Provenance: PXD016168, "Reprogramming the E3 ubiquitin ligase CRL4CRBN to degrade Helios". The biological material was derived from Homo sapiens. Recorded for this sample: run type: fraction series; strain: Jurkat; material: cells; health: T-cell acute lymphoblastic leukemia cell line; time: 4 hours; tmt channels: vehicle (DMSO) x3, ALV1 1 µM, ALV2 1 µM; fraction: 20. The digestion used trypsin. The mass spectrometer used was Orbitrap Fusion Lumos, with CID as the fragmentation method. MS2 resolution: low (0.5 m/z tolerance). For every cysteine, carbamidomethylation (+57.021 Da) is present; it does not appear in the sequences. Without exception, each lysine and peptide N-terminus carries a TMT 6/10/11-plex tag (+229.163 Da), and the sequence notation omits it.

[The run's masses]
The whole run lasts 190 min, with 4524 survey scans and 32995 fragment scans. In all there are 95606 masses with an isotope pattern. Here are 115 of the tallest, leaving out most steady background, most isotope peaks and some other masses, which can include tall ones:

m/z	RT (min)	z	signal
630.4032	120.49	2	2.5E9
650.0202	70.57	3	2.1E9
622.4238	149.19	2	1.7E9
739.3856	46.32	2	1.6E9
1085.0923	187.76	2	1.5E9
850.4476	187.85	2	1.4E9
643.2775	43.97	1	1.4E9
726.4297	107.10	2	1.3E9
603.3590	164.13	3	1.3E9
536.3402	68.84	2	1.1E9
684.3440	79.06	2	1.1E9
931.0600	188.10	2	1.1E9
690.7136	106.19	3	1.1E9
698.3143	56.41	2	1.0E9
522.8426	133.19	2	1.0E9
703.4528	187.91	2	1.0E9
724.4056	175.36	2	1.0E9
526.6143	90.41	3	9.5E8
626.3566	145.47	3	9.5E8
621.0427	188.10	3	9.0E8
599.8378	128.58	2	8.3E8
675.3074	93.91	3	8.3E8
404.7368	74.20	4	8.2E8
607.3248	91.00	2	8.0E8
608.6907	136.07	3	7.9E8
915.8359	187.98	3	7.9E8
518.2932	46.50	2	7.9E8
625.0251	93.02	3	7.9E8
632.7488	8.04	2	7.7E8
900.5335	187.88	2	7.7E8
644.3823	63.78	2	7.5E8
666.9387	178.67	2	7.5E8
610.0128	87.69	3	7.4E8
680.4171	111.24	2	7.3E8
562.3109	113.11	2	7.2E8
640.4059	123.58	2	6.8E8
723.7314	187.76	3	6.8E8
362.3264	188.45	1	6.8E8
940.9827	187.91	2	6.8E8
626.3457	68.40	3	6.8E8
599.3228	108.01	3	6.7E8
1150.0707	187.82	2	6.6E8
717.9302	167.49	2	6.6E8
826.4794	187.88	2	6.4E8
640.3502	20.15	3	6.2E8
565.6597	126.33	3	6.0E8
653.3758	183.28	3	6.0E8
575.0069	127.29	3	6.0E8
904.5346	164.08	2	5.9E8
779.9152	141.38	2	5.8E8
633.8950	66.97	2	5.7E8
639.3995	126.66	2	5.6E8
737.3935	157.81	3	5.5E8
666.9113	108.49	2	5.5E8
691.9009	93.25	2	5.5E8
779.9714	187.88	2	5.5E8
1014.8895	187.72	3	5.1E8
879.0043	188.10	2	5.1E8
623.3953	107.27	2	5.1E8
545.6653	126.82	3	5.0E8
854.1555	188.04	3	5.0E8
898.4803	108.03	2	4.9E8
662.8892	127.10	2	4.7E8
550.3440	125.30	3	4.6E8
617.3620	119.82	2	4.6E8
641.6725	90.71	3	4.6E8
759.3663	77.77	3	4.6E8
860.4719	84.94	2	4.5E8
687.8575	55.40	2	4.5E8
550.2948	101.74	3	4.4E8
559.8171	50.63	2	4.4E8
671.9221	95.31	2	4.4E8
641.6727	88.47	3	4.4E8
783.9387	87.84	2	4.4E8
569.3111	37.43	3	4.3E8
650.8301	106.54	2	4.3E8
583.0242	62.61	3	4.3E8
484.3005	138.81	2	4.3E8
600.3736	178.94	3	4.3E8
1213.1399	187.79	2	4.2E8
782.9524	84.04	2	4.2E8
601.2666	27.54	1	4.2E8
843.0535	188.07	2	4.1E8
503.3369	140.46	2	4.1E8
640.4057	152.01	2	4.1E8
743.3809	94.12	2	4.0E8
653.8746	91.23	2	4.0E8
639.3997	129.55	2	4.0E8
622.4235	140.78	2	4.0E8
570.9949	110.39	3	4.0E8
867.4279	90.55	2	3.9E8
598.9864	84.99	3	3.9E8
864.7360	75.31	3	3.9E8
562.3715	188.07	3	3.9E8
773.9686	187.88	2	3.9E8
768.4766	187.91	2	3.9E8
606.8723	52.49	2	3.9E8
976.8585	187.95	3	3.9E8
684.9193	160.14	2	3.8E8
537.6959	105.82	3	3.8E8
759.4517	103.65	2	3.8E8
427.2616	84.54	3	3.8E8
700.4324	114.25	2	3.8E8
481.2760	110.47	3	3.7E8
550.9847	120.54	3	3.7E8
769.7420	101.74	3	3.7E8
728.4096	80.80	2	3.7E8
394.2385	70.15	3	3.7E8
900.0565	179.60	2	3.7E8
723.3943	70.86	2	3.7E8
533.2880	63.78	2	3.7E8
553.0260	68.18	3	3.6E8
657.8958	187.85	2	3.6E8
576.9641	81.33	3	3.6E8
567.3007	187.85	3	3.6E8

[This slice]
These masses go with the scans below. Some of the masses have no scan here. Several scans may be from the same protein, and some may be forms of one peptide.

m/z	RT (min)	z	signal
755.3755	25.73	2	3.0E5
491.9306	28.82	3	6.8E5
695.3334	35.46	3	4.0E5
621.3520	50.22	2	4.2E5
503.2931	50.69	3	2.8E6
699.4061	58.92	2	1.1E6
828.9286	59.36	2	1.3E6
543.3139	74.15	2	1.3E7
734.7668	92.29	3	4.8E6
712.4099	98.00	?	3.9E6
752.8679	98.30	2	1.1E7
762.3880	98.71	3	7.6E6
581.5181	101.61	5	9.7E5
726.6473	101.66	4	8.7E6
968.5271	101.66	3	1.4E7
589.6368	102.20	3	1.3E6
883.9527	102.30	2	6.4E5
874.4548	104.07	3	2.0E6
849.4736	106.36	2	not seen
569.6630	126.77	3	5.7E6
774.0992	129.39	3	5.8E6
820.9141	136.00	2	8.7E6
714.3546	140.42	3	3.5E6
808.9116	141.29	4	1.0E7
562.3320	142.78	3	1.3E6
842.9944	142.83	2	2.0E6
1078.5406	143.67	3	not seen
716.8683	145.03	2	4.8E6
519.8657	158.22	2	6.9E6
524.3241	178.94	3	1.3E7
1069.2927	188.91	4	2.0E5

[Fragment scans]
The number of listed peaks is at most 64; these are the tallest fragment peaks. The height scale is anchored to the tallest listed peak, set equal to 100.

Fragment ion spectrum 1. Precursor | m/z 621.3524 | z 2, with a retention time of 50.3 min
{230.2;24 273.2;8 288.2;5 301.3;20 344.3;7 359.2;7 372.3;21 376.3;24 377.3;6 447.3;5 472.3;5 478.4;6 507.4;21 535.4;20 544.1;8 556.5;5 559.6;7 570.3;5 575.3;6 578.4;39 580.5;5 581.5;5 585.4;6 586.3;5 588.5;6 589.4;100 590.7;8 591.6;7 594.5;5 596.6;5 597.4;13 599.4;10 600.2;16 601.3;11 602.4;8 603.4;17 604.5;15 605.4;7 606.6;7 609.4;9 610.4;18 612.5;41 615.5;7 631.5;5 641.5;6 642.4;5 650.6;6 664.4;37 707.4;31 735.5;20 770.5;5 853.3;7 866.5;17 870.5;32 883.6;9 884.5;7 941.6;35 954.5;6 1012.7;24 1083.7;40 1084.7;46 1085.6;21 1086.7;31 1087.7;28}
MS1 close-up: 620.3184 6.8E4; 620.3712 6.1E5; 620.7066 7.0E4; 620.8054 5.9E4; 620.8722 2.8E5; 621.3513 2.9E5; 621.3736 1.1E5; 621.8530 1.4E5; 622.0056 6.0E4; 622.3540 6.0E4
First choice: AAYEAMK, near certain, 99%
Protein: Isoform 6 of Spermatogenesis-associated protein 13 (SPATA13, Q96N96-6) (or a close relative)
Ion assignments:
- precursor-18^2+, 612.5
- y3, 578.4
- b4, 664.4
- y6, 941.6
- y5, 870.5
- y4, 707.4
- y1, 376.3
- b2, 372.3
- y2 or a3, 507.4
- b1, 301.3
- b3, 535.4
- b5, 735.5
- b6, 866.5
- a1, 273.2
- a2, 344.3
- y1 13C, 377.3

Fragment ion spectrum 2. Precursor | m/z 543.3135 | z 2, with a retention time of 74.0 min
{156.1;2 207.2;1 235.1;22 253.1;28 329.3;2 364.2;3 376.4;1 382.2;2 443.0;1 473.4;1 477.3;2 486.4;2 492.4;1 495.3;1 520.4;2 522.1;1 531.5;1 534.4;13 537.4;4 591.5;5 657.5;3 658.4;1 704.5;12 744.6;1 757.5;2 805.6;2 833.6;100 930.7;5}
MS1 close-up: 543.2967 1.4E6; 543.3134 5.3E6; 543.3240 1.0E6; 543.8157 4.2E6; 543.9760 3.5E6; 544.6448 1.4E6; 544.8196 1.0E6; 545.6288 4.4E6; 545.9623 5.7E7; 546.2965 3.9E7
First choice: VYVIEPH, near certain, 99%
Protein: Nuclear pore membrane glycoprotein 210 (NUP210, Q8TEM1)
Ion assignments:
- b5, 833.6
- y2, 253.1
- y2-18, 235.1
- precursor-18^2+, 534.4
- b4, 704.5
- b3, 591.5
- b6, 930.7
- y3-18, 364.2
- a5, 805.6
- b1, 329.3
- y3, 382.2
- b2, 492.4

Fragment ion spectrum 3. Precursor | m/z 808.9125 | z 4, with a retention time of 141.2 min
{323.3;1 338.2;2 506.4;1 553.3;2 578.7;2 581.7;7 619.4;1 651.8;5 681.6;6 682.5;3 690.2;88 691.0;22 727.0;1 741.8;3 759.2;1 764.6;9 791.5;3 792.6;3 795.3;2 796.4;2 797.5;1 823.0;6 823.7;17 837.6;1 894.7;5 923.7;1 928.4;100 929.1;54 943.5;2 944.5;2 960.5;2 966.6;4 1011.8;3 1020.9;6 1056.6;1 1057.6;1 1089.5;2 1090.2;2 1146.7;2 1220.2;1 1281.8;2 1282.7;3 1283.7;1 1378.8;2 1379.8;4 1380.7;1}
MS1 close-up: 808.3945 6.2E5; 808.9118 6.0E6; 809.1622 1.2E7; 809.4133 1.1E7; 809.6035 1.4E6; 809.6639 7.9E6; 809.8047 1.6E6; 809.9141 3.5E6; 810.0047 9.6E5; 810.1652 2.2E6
First choice: ENVPENSRPATGYPLPPQIFNESQYR, near certain, 99%
Protein: Adapter SH3BGRL (SH3BGRL, O75368)
Ion assignments:
- b15^2+, 928.4
- y11^2+, 690.2
- b13^2+, 823.0
- y22^2+, 1282.7
- y2, 338.2
- y7, 943.5
- y11, 1378.8
- y6, 796.4
- y13^2+, 795.3
- y4, 553.3
- y6 13C, 797.5
- y8, 1056.6

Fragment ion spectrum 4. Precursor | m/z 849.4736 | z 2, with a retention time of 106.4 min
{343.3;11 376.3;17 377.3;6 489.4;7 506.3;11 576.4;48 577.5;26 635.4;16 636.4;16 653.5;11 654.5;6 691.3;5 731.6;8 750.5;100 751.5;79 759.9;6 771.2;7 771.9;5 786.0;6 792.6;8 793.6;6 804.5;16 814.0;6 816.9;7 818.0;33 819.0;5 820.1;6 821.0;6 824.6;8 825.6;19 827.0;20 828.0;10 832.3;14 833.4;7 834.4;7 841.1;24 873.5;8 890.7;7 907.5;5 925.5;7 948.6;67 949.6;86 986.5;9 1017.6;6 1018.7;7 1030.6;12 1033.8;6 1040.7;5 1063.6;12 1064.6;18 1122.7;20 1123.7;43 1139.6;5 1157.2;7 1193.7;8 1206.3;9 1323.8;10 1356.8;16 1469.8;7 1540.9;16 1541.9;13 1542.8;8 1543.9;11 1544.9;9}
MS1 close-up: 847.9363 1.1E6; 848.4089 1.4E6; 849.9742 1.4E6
First choice: LYEN[+0.9840]GVTDSLK, near certain, 99%
Protein: Cytochrome P450 20A1 (CYP20A1, Q6UW02)
Ion assignments:
- b4, 750.5
- y7, 948.6
- y3, 576.4
- b8, 1122.7
- y1, 376.3
- b3, 635.4
- y8, 1063.6
- b1, 343.3
- b2, 506.3
- y5, 792.6
- y6-18, 873.5
- y2, 489.4
- y1 13C, 377.3
- y5 13C, 793.6

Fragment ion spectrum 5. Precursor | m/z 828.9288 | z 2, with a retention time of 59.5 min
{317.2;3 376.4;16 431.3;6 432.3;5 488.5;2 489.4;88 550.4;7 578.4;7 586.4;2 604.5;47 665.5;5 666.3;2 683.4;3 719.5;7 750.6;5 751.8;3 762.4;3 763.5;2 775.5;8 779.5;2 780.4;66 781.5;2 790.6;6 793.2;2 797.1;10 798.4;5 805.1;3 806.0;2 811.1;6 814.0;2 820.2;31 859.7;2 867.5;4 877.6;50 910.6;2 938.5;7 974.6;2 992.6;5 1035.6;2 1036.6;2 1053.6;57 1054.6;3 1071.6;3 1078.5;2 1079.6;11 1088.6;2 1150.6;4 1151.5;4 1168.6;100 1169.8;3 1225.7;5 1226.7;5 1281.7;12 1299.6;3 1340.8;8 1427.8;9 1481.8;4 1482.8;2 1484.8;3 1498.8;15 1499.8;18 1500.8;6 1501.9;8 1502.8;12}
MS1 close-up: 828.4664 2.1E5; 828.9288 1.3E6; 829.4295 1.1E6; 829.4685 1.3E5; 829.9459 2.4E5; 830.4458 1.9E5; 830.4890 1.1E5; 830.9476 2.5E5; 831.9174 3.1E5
First choice: SNFSN[+0.9840]SADDIK, near certain, 99%
Protein: Chromobox protein homolog 5 (CBX5, P45973)
Ion assignments:
- b9, 1168.6
- y2, 489.4
- b5, 780.4
- b8, 1053.6
- y6, 877.6
- y3, 604.5
- precursor-18^2+, 820.2
- y1, 376.4
- b10, 1281.7
- y8, 1079.6
- y10, 1340.8
- b3, 578.4
- y4, 719.5
- a3, 550.4
- b7, 938.5
- y5, 790.6
- b2, 431.3
- y7, 992.6
- b4, 665.5
- b6, 867.5
- b9-18, 1150.6
- b9 13C, 1169.8
- b5-18, 762.4
- b8 13C, 1054.6
- b1, 317.2
- y3-18, 586.4
- y6-18, 859.7
- y7-18, 974.6
- b5 13C, 781.5
- a7, 910.6
- b4 13C, 666.3
- b8-18, 1035.6

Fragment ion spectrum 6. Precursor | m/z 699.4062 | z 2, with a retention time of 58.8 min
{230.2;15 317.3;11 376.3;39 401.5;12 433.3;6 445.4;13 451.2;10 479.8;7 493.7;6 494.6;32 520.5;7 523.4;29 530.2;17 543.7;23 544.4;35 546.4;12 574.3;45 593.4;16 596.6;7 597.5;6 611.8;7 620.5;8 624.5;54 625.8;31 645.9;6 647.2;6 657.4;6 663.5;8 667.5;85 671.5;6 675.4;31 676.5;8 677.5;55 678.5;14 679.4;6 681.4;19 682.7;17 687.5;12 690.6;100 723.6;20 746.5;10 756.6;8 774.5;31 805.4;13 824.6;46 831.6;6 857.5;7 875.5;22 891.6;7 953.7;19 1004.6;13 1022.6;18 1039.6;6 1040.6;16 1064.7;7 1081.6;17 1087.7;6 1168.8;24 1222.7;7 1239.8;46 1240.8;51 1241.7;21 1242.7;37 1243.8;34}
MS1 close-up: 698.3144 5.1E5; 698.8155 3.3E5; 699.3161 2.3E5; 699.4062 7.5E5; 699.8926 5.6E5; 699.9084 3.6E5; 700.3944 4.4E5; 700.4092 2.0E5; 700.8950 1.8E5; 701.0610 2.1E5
First choice: SQETVTFK, near certain, 99%
Protein: Zinc finger protein 286A (ZNF286A, Q9HBT8)
Ion assignments:
- precursor-18^2+, 690.6
- y3, 624.5
- y5, 824.6
- b3, 574.3
- y1, 376.3
- b4, 675.4
- b5, 774.5
- y2, 523.4
- b6, 875.5
- y4, 723.6
- y6, 953.7
- b7, 1022.6
- y7, 1081.6
- b2, 445.4
- b7-18, 1004.6
- a3, 546.4
- b1, 317.3
- a5, 746.5
- b4 13C, 676.5
- b6-18, 857.5
- y7-17, 1064.7
- b4-18, 657.4

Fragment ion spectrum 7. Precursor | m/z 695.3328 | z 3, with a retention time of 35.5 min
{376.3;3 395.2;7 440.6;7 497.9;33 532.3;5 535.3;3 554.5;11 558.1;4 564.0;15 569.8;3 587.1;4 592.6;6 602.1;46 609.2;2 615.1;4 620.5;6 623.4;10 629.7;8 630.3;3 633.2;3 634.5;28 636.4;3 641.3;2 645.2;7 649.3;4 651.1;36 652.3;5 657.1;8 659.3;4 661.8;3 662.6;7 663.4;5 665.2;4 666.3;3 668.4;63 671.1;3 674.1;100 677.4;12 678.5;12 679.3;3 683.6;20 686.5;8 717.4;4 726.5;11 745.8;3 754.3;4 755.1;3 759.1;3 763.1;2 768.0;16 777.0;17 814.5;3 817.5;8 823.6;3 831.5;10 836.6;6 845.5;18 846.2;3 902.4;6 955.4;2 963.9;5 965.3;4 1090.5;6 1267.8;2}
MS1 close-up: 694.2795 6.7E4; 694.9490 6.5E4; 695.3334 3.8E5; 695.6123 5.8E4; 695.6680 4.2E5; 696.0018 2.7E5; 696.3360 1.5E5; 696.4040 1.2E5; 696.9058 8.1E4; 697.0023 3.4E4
First choice: KYEDICPSTHNM[+15.9949]D, near certain, 99%
Protein: Eukaryotic translation initiation factor 5A-1 (EIF5A, P63241) (or a close relative)
Ion assignments:
- b7-18^2+, 674.1
- b11^3+, 602.1
- b12^3+, 651.1
- b4^2+, 497.9
- b6^2+, 634.5
- b10^2+, 845.5
- b9^2+, 777.0
- b9-18^2+, 768.0
- b10^3+, 564.0
- b5^2+, 554.5
- b8^2+, 726.5
- y7, 817.5
- y3, 395.2
- b11^2+, 902.4
- y4, 532.3
- y5, 633.2
- b6, 1267.8

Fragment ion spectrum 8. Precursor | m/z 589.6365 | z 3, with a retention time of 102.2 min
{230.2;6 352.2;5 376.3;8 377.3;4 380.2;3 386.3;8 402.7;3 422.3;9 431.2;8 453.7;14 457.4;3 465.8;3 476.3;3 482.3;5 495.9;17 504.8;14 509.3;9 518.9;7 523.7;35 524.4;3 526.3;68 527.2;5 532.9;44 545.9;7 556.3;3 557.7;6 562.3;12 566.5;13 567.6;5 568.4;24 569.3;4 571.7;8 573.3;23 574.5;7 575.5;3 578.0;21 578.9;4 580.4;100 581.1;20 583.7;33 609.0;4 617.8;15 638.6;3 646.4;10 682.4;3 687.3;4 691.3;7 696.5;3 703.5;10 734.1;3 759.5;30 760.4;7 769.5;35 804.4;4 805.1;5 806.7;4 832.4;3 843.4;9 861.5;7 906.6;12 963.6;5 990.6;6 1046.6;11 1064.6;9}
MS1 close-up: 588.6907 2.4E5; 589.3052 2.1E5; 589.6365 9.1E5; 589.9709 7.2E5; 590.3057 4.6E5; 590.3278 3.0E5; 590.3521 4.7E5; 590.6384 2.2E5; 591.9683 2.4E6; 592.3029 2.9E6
First choice: TGEEIFGTIGM[+15.9949]RPN, near certain, 99%
Protein: Isoform 3 of Protein arginine N-methyltransferase 1 (PRMT1, Q99873-3) (or a close relative)
Ion assignments:
- b9-18^2+, 580.4
- b8^2+, 532.9
- b12^2+, 769.5
- b8-18^2+, 523.7
- precursor-18^3+, 583.7
- b5, 759.5
- y5-17, 573.3
- y9-18^2+, 495.9
- b10^2+, 617.8
- y9^2+, 504.8
- b6, 906.6
- b8-18, 1046.6
- b4, 646.4
- y6, 703.5
- y8-18, 843.4
- y8-18^2+, 422.3
- b8, 1064.6
- y3, 386.3
- y8^2+, 431.2
- b5 13C, 760.4
- y8, 861.5
- y5-17 13C, 574.5
- y2, 230.2
- b7^2+, 482.3
- y6^2+, 352.2
- b7, 963.6
- b10-18^2+, 609.0
- y7, 804.4
- y7^2+, 402.7

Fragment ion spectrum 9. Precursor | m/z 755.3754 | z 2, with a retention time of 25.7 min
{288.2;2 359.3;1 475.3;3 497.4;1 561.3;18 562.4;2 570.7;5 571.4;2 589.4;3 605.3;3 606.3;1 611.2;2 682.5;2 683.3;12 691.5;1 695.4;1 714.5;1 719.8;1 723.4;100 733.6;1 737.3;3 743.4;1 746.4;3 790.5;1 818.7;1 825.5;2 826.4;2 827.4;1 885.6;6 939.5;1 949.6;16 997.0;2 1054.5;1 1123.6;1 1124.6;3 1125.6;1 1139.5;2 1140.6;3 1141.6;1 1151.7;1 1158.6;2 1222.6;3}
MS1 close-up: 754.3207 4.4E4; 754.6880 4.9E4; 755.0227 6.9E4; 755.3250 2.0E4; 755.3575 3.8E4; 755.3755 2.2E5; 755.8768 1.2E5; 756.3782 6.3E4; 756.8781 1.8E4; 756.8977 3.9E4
First choice: ESN[+0.9840]GTVM[+15.9949]GAELR, long shot, 35%
Protein: Myosin light chain 4 (MYL4, P12829), if the peptide is right
Ion assignments:
- b3, 561.3
- y9, 949.6
- b10, 1222.6
- precursor-18^2+, 746.4
- y9^2+, 475.3
- b3 13C, 562.4

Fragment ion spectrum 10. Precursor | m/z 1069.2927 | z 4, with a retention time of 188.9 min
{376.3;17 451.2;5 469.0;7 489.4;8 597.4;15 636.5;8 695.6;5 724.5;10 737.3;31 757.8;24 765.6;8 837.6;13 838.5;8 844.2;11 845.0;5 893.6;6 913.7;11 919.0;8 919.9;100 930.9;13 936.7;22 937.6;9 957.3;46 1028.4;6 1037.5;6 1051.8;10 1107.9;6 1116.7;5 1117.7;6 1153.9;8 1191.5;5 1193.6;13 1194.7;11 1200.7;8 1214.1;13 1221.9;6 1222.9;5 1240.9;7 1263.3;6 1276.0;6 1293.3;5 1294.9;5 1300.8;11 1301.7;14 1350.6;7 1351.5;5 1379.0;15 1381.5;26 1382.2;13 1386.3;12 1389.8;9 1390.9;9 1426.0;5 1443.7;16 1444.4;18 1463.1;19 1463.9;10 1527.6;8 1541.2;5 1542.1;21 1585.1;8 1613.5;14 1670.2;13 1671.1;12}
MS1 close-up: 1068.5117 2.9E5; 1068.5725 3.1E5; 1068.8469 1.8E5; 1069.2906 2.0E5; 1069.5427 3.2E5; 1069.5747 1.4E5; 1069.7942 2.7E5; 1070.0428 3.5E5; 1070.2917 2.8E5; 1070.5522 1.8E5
First choice: ATPPQIVNGDQYCGDYELFVEAVEQNTLQEFLK, very likely, 90%
Protein: SH3 domain-binding glutamic acid-rich-like protein 3 (SH3BGRL3, Q9H299)
Ion assignments:
- y21^2+, 1381.5
- b7, 936.7
- y22^2+ or b24^2+, 1463.1
- y1, 376.3
- y26^2+, 1670.2
- b6, 837.6
- b5, 724.5
- b7 13C, 937.6
- b23-18^2+, 1389.8
- y3, 636.5
- y2, 489.4
- b6 13C, 838.5
- y4, 765.6
- y5, 893.6
- y8, 1221.9

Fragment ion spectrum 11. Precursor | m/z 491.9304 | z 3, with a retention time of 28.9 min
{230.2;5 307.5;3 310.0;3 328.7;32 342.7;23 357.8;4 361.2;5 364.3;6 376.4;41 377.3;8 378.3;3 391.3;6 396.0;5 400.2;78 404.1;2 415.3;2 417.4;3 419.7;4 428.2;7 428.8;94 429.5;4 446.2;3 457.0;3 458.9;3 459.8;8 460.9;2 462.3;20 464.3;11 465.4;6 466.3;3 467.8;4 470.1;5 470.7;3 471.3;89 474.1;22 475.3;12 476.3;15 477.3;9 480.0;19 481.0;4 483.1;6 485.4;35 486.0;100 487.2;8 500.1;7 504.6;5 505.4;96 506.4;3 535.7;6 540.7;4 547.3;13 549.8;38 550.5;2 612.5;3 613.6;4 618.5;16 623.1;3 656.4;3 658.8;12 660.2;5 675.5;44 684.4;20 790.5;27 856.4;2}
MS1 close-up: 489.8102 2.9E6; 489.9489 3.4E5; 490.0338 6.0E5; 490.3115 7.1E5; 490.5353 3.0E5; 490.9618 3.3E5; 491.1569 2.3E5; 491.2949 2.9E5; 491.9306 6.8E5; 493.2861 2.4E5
First choice: MEGHDGIEK, near certain, 99%
Protein: E3 ubiquitin-protein ligase DTX3L (DTX3L, Q8TDB6)
Ion assignments:
- precursor-18^3+, 486.0
- y2, 505.4
- b6^2+, 428.8
- b5^2+, 400.2
- y4, 675.5
- y1, 376.4
- b8^2+, 549.8
- b7^2+, 485.4
- y5, 790.5
- b4^2+, 342.7
- a2, 462.3
- b4, 684.4
- y3, 618.5
- b7-18^2+, 476.3
- b3, 547.3
- y6^2+, 464.3
- y1 13C, 377.3
- b1, 361.2
- y5^2+, 396.0
- y2 13C, 506.4
- b6, 856.4

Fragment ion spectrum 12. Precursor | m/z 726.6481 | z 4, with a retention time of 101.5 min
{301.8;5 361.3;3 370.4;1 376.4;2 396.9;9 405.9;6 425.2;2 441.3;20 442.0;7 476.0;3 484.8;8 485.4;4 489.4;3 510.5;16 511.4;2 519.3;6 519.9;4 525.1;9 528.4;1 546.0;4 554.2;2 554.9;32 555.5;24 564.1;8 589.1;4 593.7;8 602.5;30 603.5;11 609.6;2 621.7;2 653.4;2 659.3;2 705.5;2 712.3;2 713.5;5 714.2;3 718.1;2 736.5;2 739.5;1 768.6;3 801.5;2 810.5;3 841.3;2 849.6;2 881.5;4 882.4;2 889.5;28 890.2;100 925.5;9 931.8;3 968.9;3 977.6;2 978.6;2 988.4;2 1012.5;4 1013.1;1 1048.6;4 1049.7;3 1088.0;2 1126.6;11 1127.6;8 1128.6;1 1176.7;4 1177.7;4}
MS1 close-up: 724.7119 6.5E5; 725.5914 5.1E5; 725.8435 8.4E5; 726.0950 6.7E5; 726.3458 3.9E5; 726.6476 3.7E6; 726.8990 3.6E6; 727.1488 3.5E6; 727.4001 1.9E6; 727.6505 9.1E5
First choice: GPGPGGSAASSAPPAATAQVLQAQPEK, very likely, 90%
Protein: RING finger protein unkempt homolog (UNK, Q9C0B0)
Ion assignments:
- y3, 602.5
- y15^2+, 889.5
- b3, 441.3
- a4, 510.5
- b12 or y21^2+, 1126.6
- y3 13C, 603.5
- y16^2+, 925.5
- b12^2+, 564.1
- y4-17, 713.5
- y3^2+, 301.8
- b9, 881.5
- b20^2+, 931.8
- b8, 810.5
- y14^2+, 841.3
- b9 13C, 882.4

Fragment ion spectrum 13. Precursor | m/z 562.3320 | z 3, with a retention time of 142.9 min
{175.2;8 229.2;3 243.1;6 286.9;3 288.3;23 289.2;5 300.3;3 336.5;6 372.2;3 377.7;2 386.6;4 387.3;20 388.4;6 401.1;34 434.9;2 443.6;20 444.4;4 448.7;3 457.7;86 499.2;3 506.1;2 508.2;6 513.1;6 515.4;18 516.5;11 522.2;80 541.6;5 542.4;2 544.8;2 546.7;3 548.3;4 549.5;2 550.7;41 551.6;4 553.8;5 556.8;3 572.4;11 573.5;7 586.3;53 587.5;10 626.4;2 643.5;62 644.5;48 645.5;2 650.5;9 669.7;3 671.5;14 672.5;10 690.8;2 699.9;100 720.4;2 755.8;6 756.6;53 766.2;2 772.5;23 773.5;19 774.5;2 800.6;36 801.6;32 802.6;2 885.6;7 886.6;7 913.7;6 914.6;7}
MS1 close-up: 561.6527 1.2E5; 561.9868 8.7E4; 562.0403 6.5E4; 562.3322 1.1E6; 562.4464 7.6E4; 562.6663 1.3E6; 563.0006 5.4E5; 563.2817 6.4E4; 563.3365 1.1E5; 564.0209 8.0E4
First choice: TLQVELEGAQVLR, near certain, 99%
Protein: Myomegalin (PDE4DIP, Q5VU43)
Ion assignments:
- b11^2+, 699.9
- b6^2+, 457.7
- b7^2+, 522.2
- y6, 643.5
- y5 or b9^2+, 586.3
- b8^2+, 550.7
- b5, 800.6
- y2, 288.3
- y7, 772.5
- y3, 387.3
- y8^2+, 443.6
- y4, 515.4
- b4, 671.5
- b3, 572.4
- y1, 175.2
- y8, 885.6
- b6, 913.7
- y3 13C, 388.4
- y6-17, 626.4

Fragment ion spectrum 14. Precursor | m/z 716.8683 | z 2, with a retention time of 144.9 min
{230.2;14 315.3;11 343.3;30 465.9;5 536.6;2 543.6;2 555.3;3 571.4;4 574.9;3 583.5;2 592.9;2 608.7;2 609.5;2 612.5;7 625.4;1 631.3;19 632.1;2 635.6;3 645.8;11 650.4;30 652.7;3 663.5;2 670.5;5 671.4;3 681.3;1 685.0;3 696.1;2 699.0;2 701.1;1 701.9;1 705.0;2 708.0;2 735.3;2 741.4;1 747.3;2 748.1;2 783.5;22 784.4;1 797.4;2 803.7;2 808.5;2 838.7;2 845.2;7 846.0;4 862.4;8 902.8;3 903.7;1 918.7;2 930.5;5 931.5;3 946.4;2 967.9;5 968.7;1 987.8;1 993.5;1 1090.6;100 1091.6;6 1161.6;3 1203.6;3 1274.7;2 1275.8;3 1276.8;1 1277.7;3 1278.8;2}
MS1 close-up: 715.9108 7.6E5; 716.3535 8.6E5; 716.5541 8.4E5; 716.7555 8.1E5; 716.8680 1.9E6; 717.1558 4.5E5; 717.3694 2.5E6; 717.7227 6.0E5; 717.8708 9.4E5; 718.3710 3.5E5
First choice: IPMPDFCAPR, near certain, 99%
Protein: Paladin (PALD1, Q9ULE6)
Ion assignments:
- y9, 1090.6
- y5, 650.4
- y3, 343.3
- b5, 783.5
- a1, 315.3
- y7, 862.4
- y9 13C, 1091.6
- b6, 930.5
- b3, 571.4
- b8, 1161.6
- b6 13C, 931.5
- precursor-18^2+, 708.0
- y6-18, 747.3
- b5 13C, 784.4

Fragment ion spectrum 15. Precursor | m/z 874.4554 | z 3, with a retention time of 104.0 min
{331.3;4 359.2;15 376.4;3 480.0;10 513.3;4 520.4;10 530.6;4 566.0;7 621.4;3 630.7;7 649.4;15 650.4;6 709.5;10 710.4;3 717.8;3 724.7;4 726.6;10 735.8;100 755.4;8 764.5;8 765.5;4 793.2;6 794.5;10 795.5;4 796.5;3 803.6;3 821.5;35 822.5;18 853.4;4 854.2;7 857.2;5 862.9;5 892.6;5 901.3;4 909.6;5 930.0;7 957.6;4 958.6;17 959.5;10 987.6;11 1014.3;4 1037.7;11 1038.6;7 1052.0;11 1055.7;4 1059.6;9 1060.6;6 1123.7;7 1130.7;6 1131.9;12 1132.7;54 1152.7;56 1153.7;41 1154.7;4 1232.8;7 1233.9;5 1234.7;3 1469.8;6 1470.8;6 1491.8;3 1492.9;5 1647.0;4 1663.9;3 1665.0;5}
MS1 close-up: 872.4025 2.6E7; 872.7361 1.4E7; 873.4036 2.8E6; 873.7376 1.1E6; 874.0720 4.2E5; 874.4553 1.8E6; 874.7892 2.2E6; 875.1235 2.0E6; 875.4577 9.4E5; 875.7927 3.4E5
First choice: EPGPVSLQDPLEATHGDEGSK, near certain, 99%
Protein: Isoform 6 of Spermatogenesis-associated protein 13 (SPATA13, Q96N96-6)
Ion assignments:
- y12^2+, 735.8
- b9, 1152.7
- b9 13C, 1153.7
- y6, 821.5
- y6 13C, 822.5
- y7, 958.6
- b1, 359.2
- y4, 649.4
- y20^2+, 1131.9
- b18^2+, 1052.0
- b8, 1037.7
- y3, 520.4
- y12-18^2+, 726.6
- y7^2+, 480.0
- y7 13C, 959.5
- b5, 709.5
- y8, 1059.6
- y5, 764.5
- y20^3+, 755.4
- b8 13C, 1038.6
- y9, 1130.7
- y4 13C, 650.4
- y12 13C, 1470.8
- y8 13C, 1060.6
- y12, 1469.8
- y13^2+, 793.2
- b7, 909.6
- y14^2+, 857.2
- b3, 513.3
- a1, 331.3
- y5 13C, 765.5
- b14-17, 1647.0
- y10-18^2+, 621.4
- y1, 376.4
- b14, 1663.9
- b12, 1491.8
- b5 13C, 710.4

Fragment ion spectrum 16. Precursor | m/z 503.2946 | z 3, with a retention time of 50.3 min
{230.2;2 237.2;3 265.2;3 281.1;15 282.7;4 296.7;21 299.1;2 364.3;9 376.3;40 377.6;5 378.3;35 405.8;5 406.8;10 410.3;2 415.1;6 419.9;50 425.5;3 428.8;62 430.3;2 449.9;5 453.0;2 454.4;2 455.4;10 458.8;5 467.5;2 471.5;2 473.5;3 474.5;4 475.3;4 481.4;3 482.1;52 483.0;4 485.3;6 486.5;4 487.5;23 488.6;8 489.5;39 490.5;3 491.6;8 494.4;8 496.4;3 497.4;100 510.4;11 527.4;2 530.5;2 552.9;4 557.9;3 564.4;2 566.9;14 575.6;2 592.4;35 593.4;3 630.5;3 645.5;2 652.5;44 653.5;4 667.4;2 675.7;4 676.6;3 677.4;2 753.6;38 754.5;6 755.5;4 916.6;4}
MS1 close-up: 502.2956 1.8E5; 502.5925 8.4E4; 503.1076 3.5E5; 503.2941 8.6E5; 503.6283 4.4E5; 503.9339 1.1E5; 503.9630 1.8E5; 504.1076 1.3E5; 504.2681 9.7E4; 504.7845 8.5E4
First choice: PQHYTYLK, near certain, 99%
Protein: RING finger protein unkempt homolog (UNK, Q9C0B0)
Ion assignments:
- precursor-18^3+, 497.4
- b5^2+, 428.8
- b5-18^2+, 419.9
- y3, 652.5
- y1, 376.3
- y2, 489.5
- y4, 753.6
- b4^2+, 378.3
- b3, 592.4
- b3^2+, 296.7
- b7^2+, 566.9
- b6^2+, 510.4
- b2, 455.4
- y4 13C, 754.5
- y5^2+, 458.8
- y3 13C, 653.5
- y5, 916.6
- y2 13C, 490.5
- b3 13C, 593.4

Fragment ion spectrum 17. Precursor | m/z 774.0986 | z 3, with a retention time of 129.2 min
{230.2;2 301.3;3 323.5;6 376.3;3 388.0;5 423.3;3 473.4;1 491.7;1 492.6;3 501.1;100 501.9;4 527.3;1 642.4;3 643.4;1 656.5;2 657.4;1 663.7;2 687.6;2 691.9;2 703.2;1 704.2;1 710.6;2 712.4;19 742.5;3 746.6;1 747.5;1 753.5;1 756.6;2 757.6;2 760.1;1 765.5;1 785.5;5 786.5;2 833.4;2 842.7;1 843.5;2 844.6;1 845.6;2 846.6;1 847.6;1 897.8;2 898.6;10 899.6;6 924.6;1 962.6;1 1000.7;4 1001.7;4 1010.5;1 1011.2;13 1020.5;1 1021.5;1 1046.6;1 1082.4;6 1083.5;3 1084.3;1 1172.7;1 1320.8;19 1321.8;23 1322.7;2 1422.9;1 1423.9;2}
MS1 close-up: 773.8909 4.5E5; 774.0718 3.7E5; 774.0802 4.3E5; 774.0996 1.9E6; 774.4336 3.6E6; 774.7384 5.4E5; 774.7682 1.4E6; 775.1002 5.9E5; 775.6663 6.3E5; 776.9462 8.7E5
First choice: APEEELPPLDPEEIRK, near certain, 99%
Protein: Ribonucleoprotein PTB-binding 1 (RAVER1, Q8IY67)
Ion assignments:
- y6^2+, 501.1
- y10^2+, 712.4
- b10, 1320.8
- b6, 898.6
- b6 13C, 899.6
- y3^2+, 323.5
- b5, 785.5
- y4^2+, 388.0
- y6, 1000.7
- y1, 376.3
- b1, 301.3
- b5 13C, 786.5
- y4-17, 757.6
- y13^2+, 897.8
- y10, 1422.9

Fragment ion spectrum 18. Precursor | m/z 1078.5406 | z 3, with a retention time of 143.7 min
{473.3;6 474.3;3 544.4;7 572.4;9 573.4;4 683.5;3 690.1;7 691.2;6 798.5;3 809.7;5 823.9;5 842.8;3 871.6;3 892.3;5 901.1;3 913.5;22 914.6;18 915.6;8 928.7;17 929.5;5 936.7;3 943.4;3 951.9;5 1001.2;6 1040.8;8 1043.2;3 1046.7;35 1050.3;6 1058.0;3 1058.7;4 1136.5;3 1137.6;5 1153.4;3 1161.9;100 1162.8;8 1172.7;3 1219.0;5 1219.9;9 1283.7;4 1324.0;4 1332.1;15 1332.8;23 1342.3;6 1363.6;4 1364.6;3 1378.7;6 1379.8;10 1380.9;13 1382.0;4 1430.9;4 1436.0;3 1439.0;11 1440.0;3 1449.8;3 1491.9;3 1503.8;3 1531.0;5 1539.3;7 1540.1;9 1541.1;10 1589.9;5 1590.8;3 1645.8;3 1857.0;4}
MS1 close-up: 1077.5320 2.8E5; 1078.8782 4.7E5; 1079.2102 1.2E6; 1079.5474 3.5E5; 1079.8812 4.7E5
Compared with scan 3, the neutral mass is about 0.98 Da heavier. The peaks in common include that scan's b15^2+, y7 and y11.
First choice: ENVPEN[+0.9840]SRPATGYPLPPQIFNESQYR, likely, 75%
Protein: Adapter SH3BGRL (SH3BGRL, O75368), if the peptide is right
Ion assignments:
- b6, 913.5
- b15^2+, 928.7
- y23^2+ or b22-18^2+, 1332.1
- y24^2+, 1380.9
- b20^2+, 1219.9
- b3, 572.4
- a3, 544.4
- y11, 1378.7
- b2, 473.3
- b3 13C, 573.4
- b5, 798.5
- b13, 1645.8
- y12, 1491.9
- y7, 943.4

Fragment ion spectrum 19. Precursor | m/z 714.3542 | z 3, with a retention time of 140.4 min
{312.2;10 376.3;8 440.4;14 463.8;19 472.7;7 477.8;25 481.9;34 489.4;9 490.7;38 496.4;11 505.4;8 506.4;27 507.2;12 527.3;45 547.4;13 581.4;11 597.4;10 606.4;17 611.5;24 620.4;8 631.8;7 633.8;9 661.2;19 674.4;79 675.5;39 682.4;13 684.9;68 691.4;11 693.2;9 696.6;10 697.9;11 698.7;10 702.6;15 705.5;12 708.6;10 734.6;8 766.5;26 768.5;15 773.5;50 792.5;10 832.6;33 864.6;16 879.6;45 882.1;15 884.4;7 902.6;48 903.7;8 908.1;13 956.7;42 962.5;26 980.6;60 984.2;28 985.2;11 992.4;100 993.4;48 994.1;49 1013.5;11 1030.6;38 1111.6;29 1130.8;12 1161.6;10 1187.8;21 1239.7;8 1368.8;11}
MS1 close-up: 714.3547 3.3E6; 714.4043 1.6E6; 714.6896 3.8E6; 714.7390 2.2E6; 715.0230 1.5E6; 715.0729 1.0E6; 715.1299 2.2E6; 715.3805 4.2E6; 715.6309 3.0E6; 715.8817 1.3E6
First choice: FQTCLTMQEVFSQHR, near certain, 99%
Protein: Paladin (PALD1, Q9ULE6)
Ion assignments:
- y5, 674.4
- b9^2+, 684.9
- b6, 980.6
- y6, 773.5
- y7, 902.6
- y4, 527.3
- b5, 879.6
- y5 13C, 675.5
- y8, 1030.6
- b7, 1111.6
- b14^2+, 984.2
- b4, 766.5
- b6-18, 962.5
- b8-18^2+, 611.5
- b3, 606.4
- y12^2+, 768.5
- y3, 440.4
- b7-18^2+, 547.4
- b9, 1368.8
- y9^2+, 581.4
- y8-17, 1013.5
- precursor-18^3+, 708.6
- y2, 312.2
- y9, 1161.6
- b8^2+, 620.4
- b10^2+, 734.6
- b2, 505.4
- y7 13C, 903.7
- b8, 1239.7
- y10^2+, 631.8

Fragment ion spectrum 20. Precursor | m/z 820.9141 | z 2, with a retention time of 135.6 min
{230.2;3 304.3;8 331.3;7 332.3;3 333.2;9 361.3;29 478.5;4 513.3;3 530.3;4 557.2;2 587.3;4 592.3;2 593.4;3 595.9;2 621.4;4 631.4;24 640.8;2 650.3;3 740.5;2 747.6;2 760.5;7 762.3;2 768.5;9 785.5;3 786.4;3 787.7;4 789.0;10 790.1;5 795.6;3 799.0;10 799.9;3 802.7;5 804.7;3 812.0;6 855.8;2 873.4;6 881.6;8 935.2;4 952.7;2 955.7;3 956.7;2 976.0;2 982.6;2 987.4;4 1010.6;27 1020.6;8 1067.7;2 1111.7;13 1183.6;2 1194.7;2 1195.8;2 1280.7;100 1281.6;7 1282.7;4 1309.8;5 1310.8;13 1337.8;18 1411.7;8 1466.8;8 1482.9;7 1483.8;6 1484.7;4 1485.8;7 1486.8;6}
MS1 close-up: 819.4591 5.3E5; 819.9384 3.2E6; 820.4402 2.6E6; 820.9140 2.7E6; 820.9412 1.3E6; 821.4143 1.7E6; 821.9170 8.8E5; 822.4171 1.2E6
First choice: MPYFIETPEER, near certain, 99%
Protein: DNA-directed RNA polymerase III subunit RPC7 (POLR3G, O15318)
Ion assignments:
- y10, 1280.7
- b1, 361.3
- b6, 1010.6
- y5, 631.4
- b9, 1337.8
- b7, 1111.7
- a1, 333.2
- b4, 768.5
- y2, 304.3
- y8, 1020.6
- b10, 1466.8
- b5, 881.6
- y6, 760.5
- y10 13C, 1281.6
- precursor-18^2+, 812.0
- y7, 873.4
- a9, 1309.8
- y4, 530.3
- b3, 621.4
- y4-17, 513.3
- a3, 593.4
- y9, 1183.6
- a4, 740.5

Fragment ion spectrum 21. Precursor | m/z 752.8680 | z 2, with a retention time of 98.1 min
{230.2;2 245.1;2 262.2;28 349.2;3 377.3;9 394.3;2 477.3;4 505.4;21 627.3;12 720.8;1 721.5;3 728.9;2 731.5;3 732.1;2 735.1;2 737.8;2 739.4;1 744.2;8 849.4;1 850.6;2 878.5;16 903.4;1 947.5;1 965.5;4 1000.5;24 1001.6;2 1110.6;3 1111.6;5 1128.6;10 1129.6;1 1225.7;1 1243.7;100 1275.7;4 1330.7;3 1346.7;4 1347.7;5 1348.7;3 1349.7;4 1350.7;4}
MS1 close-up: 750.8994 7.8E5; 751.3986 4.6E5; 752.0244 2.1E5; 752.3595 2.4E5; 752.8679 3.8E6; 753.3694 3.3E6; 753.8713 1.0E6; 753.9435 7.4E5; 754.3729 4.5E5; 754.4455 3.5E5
First choice: FQPFESYDSR, near certain, 99%
Protein: A-kinase anchor protein 8 (AKAP8, O43823)
Ion assignments:
- b8, 1243.7
- y2, 262.2
- y8, 1000.5
- b2, 505.4
- b5, 878.5
- y5, 627.3
- b7 or y9, 1128.6
- b1 or y3, 377.3
- precursor-18^2+, 744.2
- b6, 965.5
- a2, 477.3
- a4, 721.5
- a1, 349.2
- b9, 1330.7
- b4-18, 731.5
- a5, 850.6
- y8 13C, 1001.6
- b8-18, 1225.7
- b6-18, 947.5

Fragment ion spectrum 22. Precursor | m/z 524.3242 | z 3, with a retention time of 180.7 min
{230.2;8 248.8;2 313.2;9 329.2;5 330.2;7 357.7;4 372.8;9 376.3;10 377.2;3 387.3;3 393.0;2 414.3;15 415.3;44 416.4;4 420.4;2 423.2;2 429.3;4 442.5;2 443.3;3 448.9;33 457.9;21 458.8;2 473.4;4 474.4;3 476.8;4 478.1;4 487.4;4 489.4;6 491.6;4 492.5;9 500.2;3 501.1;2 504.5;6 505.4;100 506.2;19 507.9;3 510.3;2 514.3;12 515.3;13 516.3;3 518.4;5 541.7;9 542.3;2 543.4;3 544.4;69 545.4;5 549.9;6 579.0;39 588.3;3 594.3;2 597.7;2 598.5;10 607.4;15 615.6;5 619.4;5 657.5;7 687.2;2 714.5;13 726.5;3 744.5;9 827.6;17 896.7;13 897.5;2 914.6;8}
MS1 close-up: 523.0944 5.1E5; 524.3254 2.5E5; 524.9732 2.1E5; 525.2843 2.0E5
First choice: VSQLEAQLPK, near certain, 98%
Protein: Myomegalin (PDE4DIP, Q5VU43)
Ion assignments:
- y7-18^2+, 505.4
- b3, 544.4
- y6-18^2+, 448.9
- y6^2+, 457.9
- y4, 714.5
- y7^2+, 514.3
- b9^2+, 598.5
- y1, 376.3
- y6, 914.6
- b4, 657.5
- b8^2+, 549.9
- b3 13C, 545.4
- b6^2+, 429.3
- y2, 473.4
- y1 13C, 377.2

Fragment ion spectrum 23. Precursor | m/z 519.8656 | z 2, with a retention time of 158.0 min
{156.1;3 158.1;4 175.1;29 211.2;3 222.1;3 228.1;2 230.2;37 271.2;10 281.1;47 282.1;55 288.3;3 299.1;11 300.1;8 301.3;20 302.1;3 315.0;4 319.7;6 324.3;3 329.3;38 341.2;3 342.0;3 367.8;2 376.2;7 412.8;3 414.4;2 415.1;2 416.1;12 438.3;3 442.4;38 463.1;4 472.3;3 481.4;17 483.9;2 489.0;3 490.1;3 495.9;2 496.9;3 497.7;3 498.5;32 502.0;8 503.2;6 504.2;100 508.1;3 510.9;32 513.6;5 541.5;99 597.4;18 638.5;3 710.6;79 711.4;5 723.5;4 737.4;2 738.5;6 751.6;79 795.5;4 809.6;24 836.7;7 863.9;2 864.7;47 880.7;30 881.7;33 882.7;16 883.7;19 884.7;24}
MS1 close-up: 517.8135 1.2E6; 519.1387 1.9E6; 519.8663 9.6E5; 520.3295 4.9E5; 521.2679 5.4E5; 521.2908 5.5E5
First choice: VLVPLLR, near certain, 99%
Protein: Glucose-fructose oxidoreductase domain-containing protein 2 (GFOD2, Q3B7J2) (or a close relative)
Ion assignments:
- b3, 541.5
- y6, 710.6
- b5, 751.6
- b6, 864.7
- b2, 442.4
- b1, 329.3
- y4, 498.5
- precursor-18^2+, 510.9
- y1, 175.1
- a1, 301.3
- y5, 597.4
- y4-17, 481.4
- y2-17, 271.2
- a6, 836.7
- y6 13C, 711.4
- b4, 638.5
- y2, 288.3
- a2, 414.4

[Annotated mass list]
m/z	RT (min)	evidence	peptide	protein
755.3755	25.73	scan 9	ESN[+0.9840]GTVM[+15.9949]GAELR (only a guess)	MYL4, if the peptide is right
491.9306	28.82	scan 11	MEGHDGIEK	DTX3L
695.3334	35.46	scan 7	KYEDICPSTHNM[+15.9949]D	EIF5A (or a close relative)
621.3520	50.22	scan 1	AAYEAMK	SPATA13 (or a close relative)
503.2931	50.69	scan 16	PQHYTYLK	UNK
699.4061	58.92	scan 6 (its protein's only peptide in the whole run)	SQETVTFK	ZNF286A (rests on one peptide)
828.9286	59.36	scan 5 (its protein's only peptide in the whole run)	SNFSN[+0.9840]SADDIK	CBX5 (rests on one peptide)
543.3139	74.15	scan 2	VYVIEPH	NUP210
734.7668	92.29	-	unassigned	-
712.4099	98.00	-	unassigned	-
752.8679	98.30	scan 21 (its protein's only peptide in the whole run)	FQPFESYDSR	AKAP8 (rests on one peptide)
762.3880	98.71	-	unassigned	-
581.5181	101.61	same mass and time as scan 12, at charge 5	GPGPGGSAASSAPPAATAQVLQAQPEK	UNK
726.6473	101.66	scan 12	GPGPGGSAASSAPPAATAQVLQAQPEK	UNK
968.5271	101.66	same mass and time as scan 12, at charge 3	GPGPGGSAASSAPPAATAQVLQAQPEK	UNK
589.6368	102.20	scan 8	TGEEIFGTIGM[+15.9949]RPN	PRMT1 (or a close relative)
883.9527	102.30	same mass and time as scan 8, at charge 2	TGEEIFGTIGM[+15.9949]RPN	PRMT1 (or a close relative)
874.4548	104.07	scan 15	EPGPVSLQDPLEATHGDEGSK	SPATA13
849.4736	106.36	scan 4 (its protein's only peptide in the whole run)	LYEN[+0.9840]GVTDSLK	CYP20A1 (rests on one peptide)
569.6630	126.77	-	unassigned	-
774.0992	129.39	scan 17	APEEELPPLDPEEIRK	RAVER1
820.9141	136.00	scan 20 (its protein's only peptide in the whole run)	MPYFIETPEER	POLR3G (rests on one peptide)
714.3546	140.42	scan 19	FQTCLTMQEVFSQHR	PALD1
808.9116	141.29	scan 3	ENVPENSRPATGYPLPPQIFNESQYR	SH3BGRL
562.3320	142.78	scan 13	TLQVELEGAQVLR	PDE4DIP
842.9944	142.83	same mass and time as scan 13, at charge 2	TLQVELEGAQVLR	PDE4DIP
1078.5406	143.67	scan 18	ENVPEN[+0.9840]SRPATGYPLPPQIFNESQYR (uncertain)	SH3BGRL, if the peptide is right
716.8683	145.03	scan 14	IPMPDFCAPR	PALD1
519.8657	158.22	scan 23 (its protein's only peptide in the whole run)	VLVPLLR	GFOD2 (or a close relative) (rests on one peptide)
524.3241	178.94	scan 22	VSQLEAQLPK	PDE4DIP
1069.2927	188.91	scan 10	ATPPQIVNGDQYCGDYELFVEAVEQNTLQEFLK	SH3BGRL3

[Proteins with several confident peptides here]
- Scans 1 and 15: 2 peptides of Isoform 6 of Spermatogenesis-associated protein 13 (SPATA13, Q96N96-6). These scans cover residues 512-532 and 1034-1040 of its 1277 residues. 1 of the peptides could also come from a close relative.
- Scans 12 and 16: 2 peptides of RING finger protein unkempt homolog (UNK, Q9C0B0). These scans cover residues 4-38 of its 810 residues.
- Scans 13 and 22: 2 peptides of Myomegalin (PDE4DIP, Q5VU43). These scans cover residues 902-914 and 1445-1454 of its 2346 residues.
- Scans 14 and 19: 2 peptides of Paladin (PALD1, Q9ULE6). These scans cover residues 600-614 and 625-634 of its 856 residues.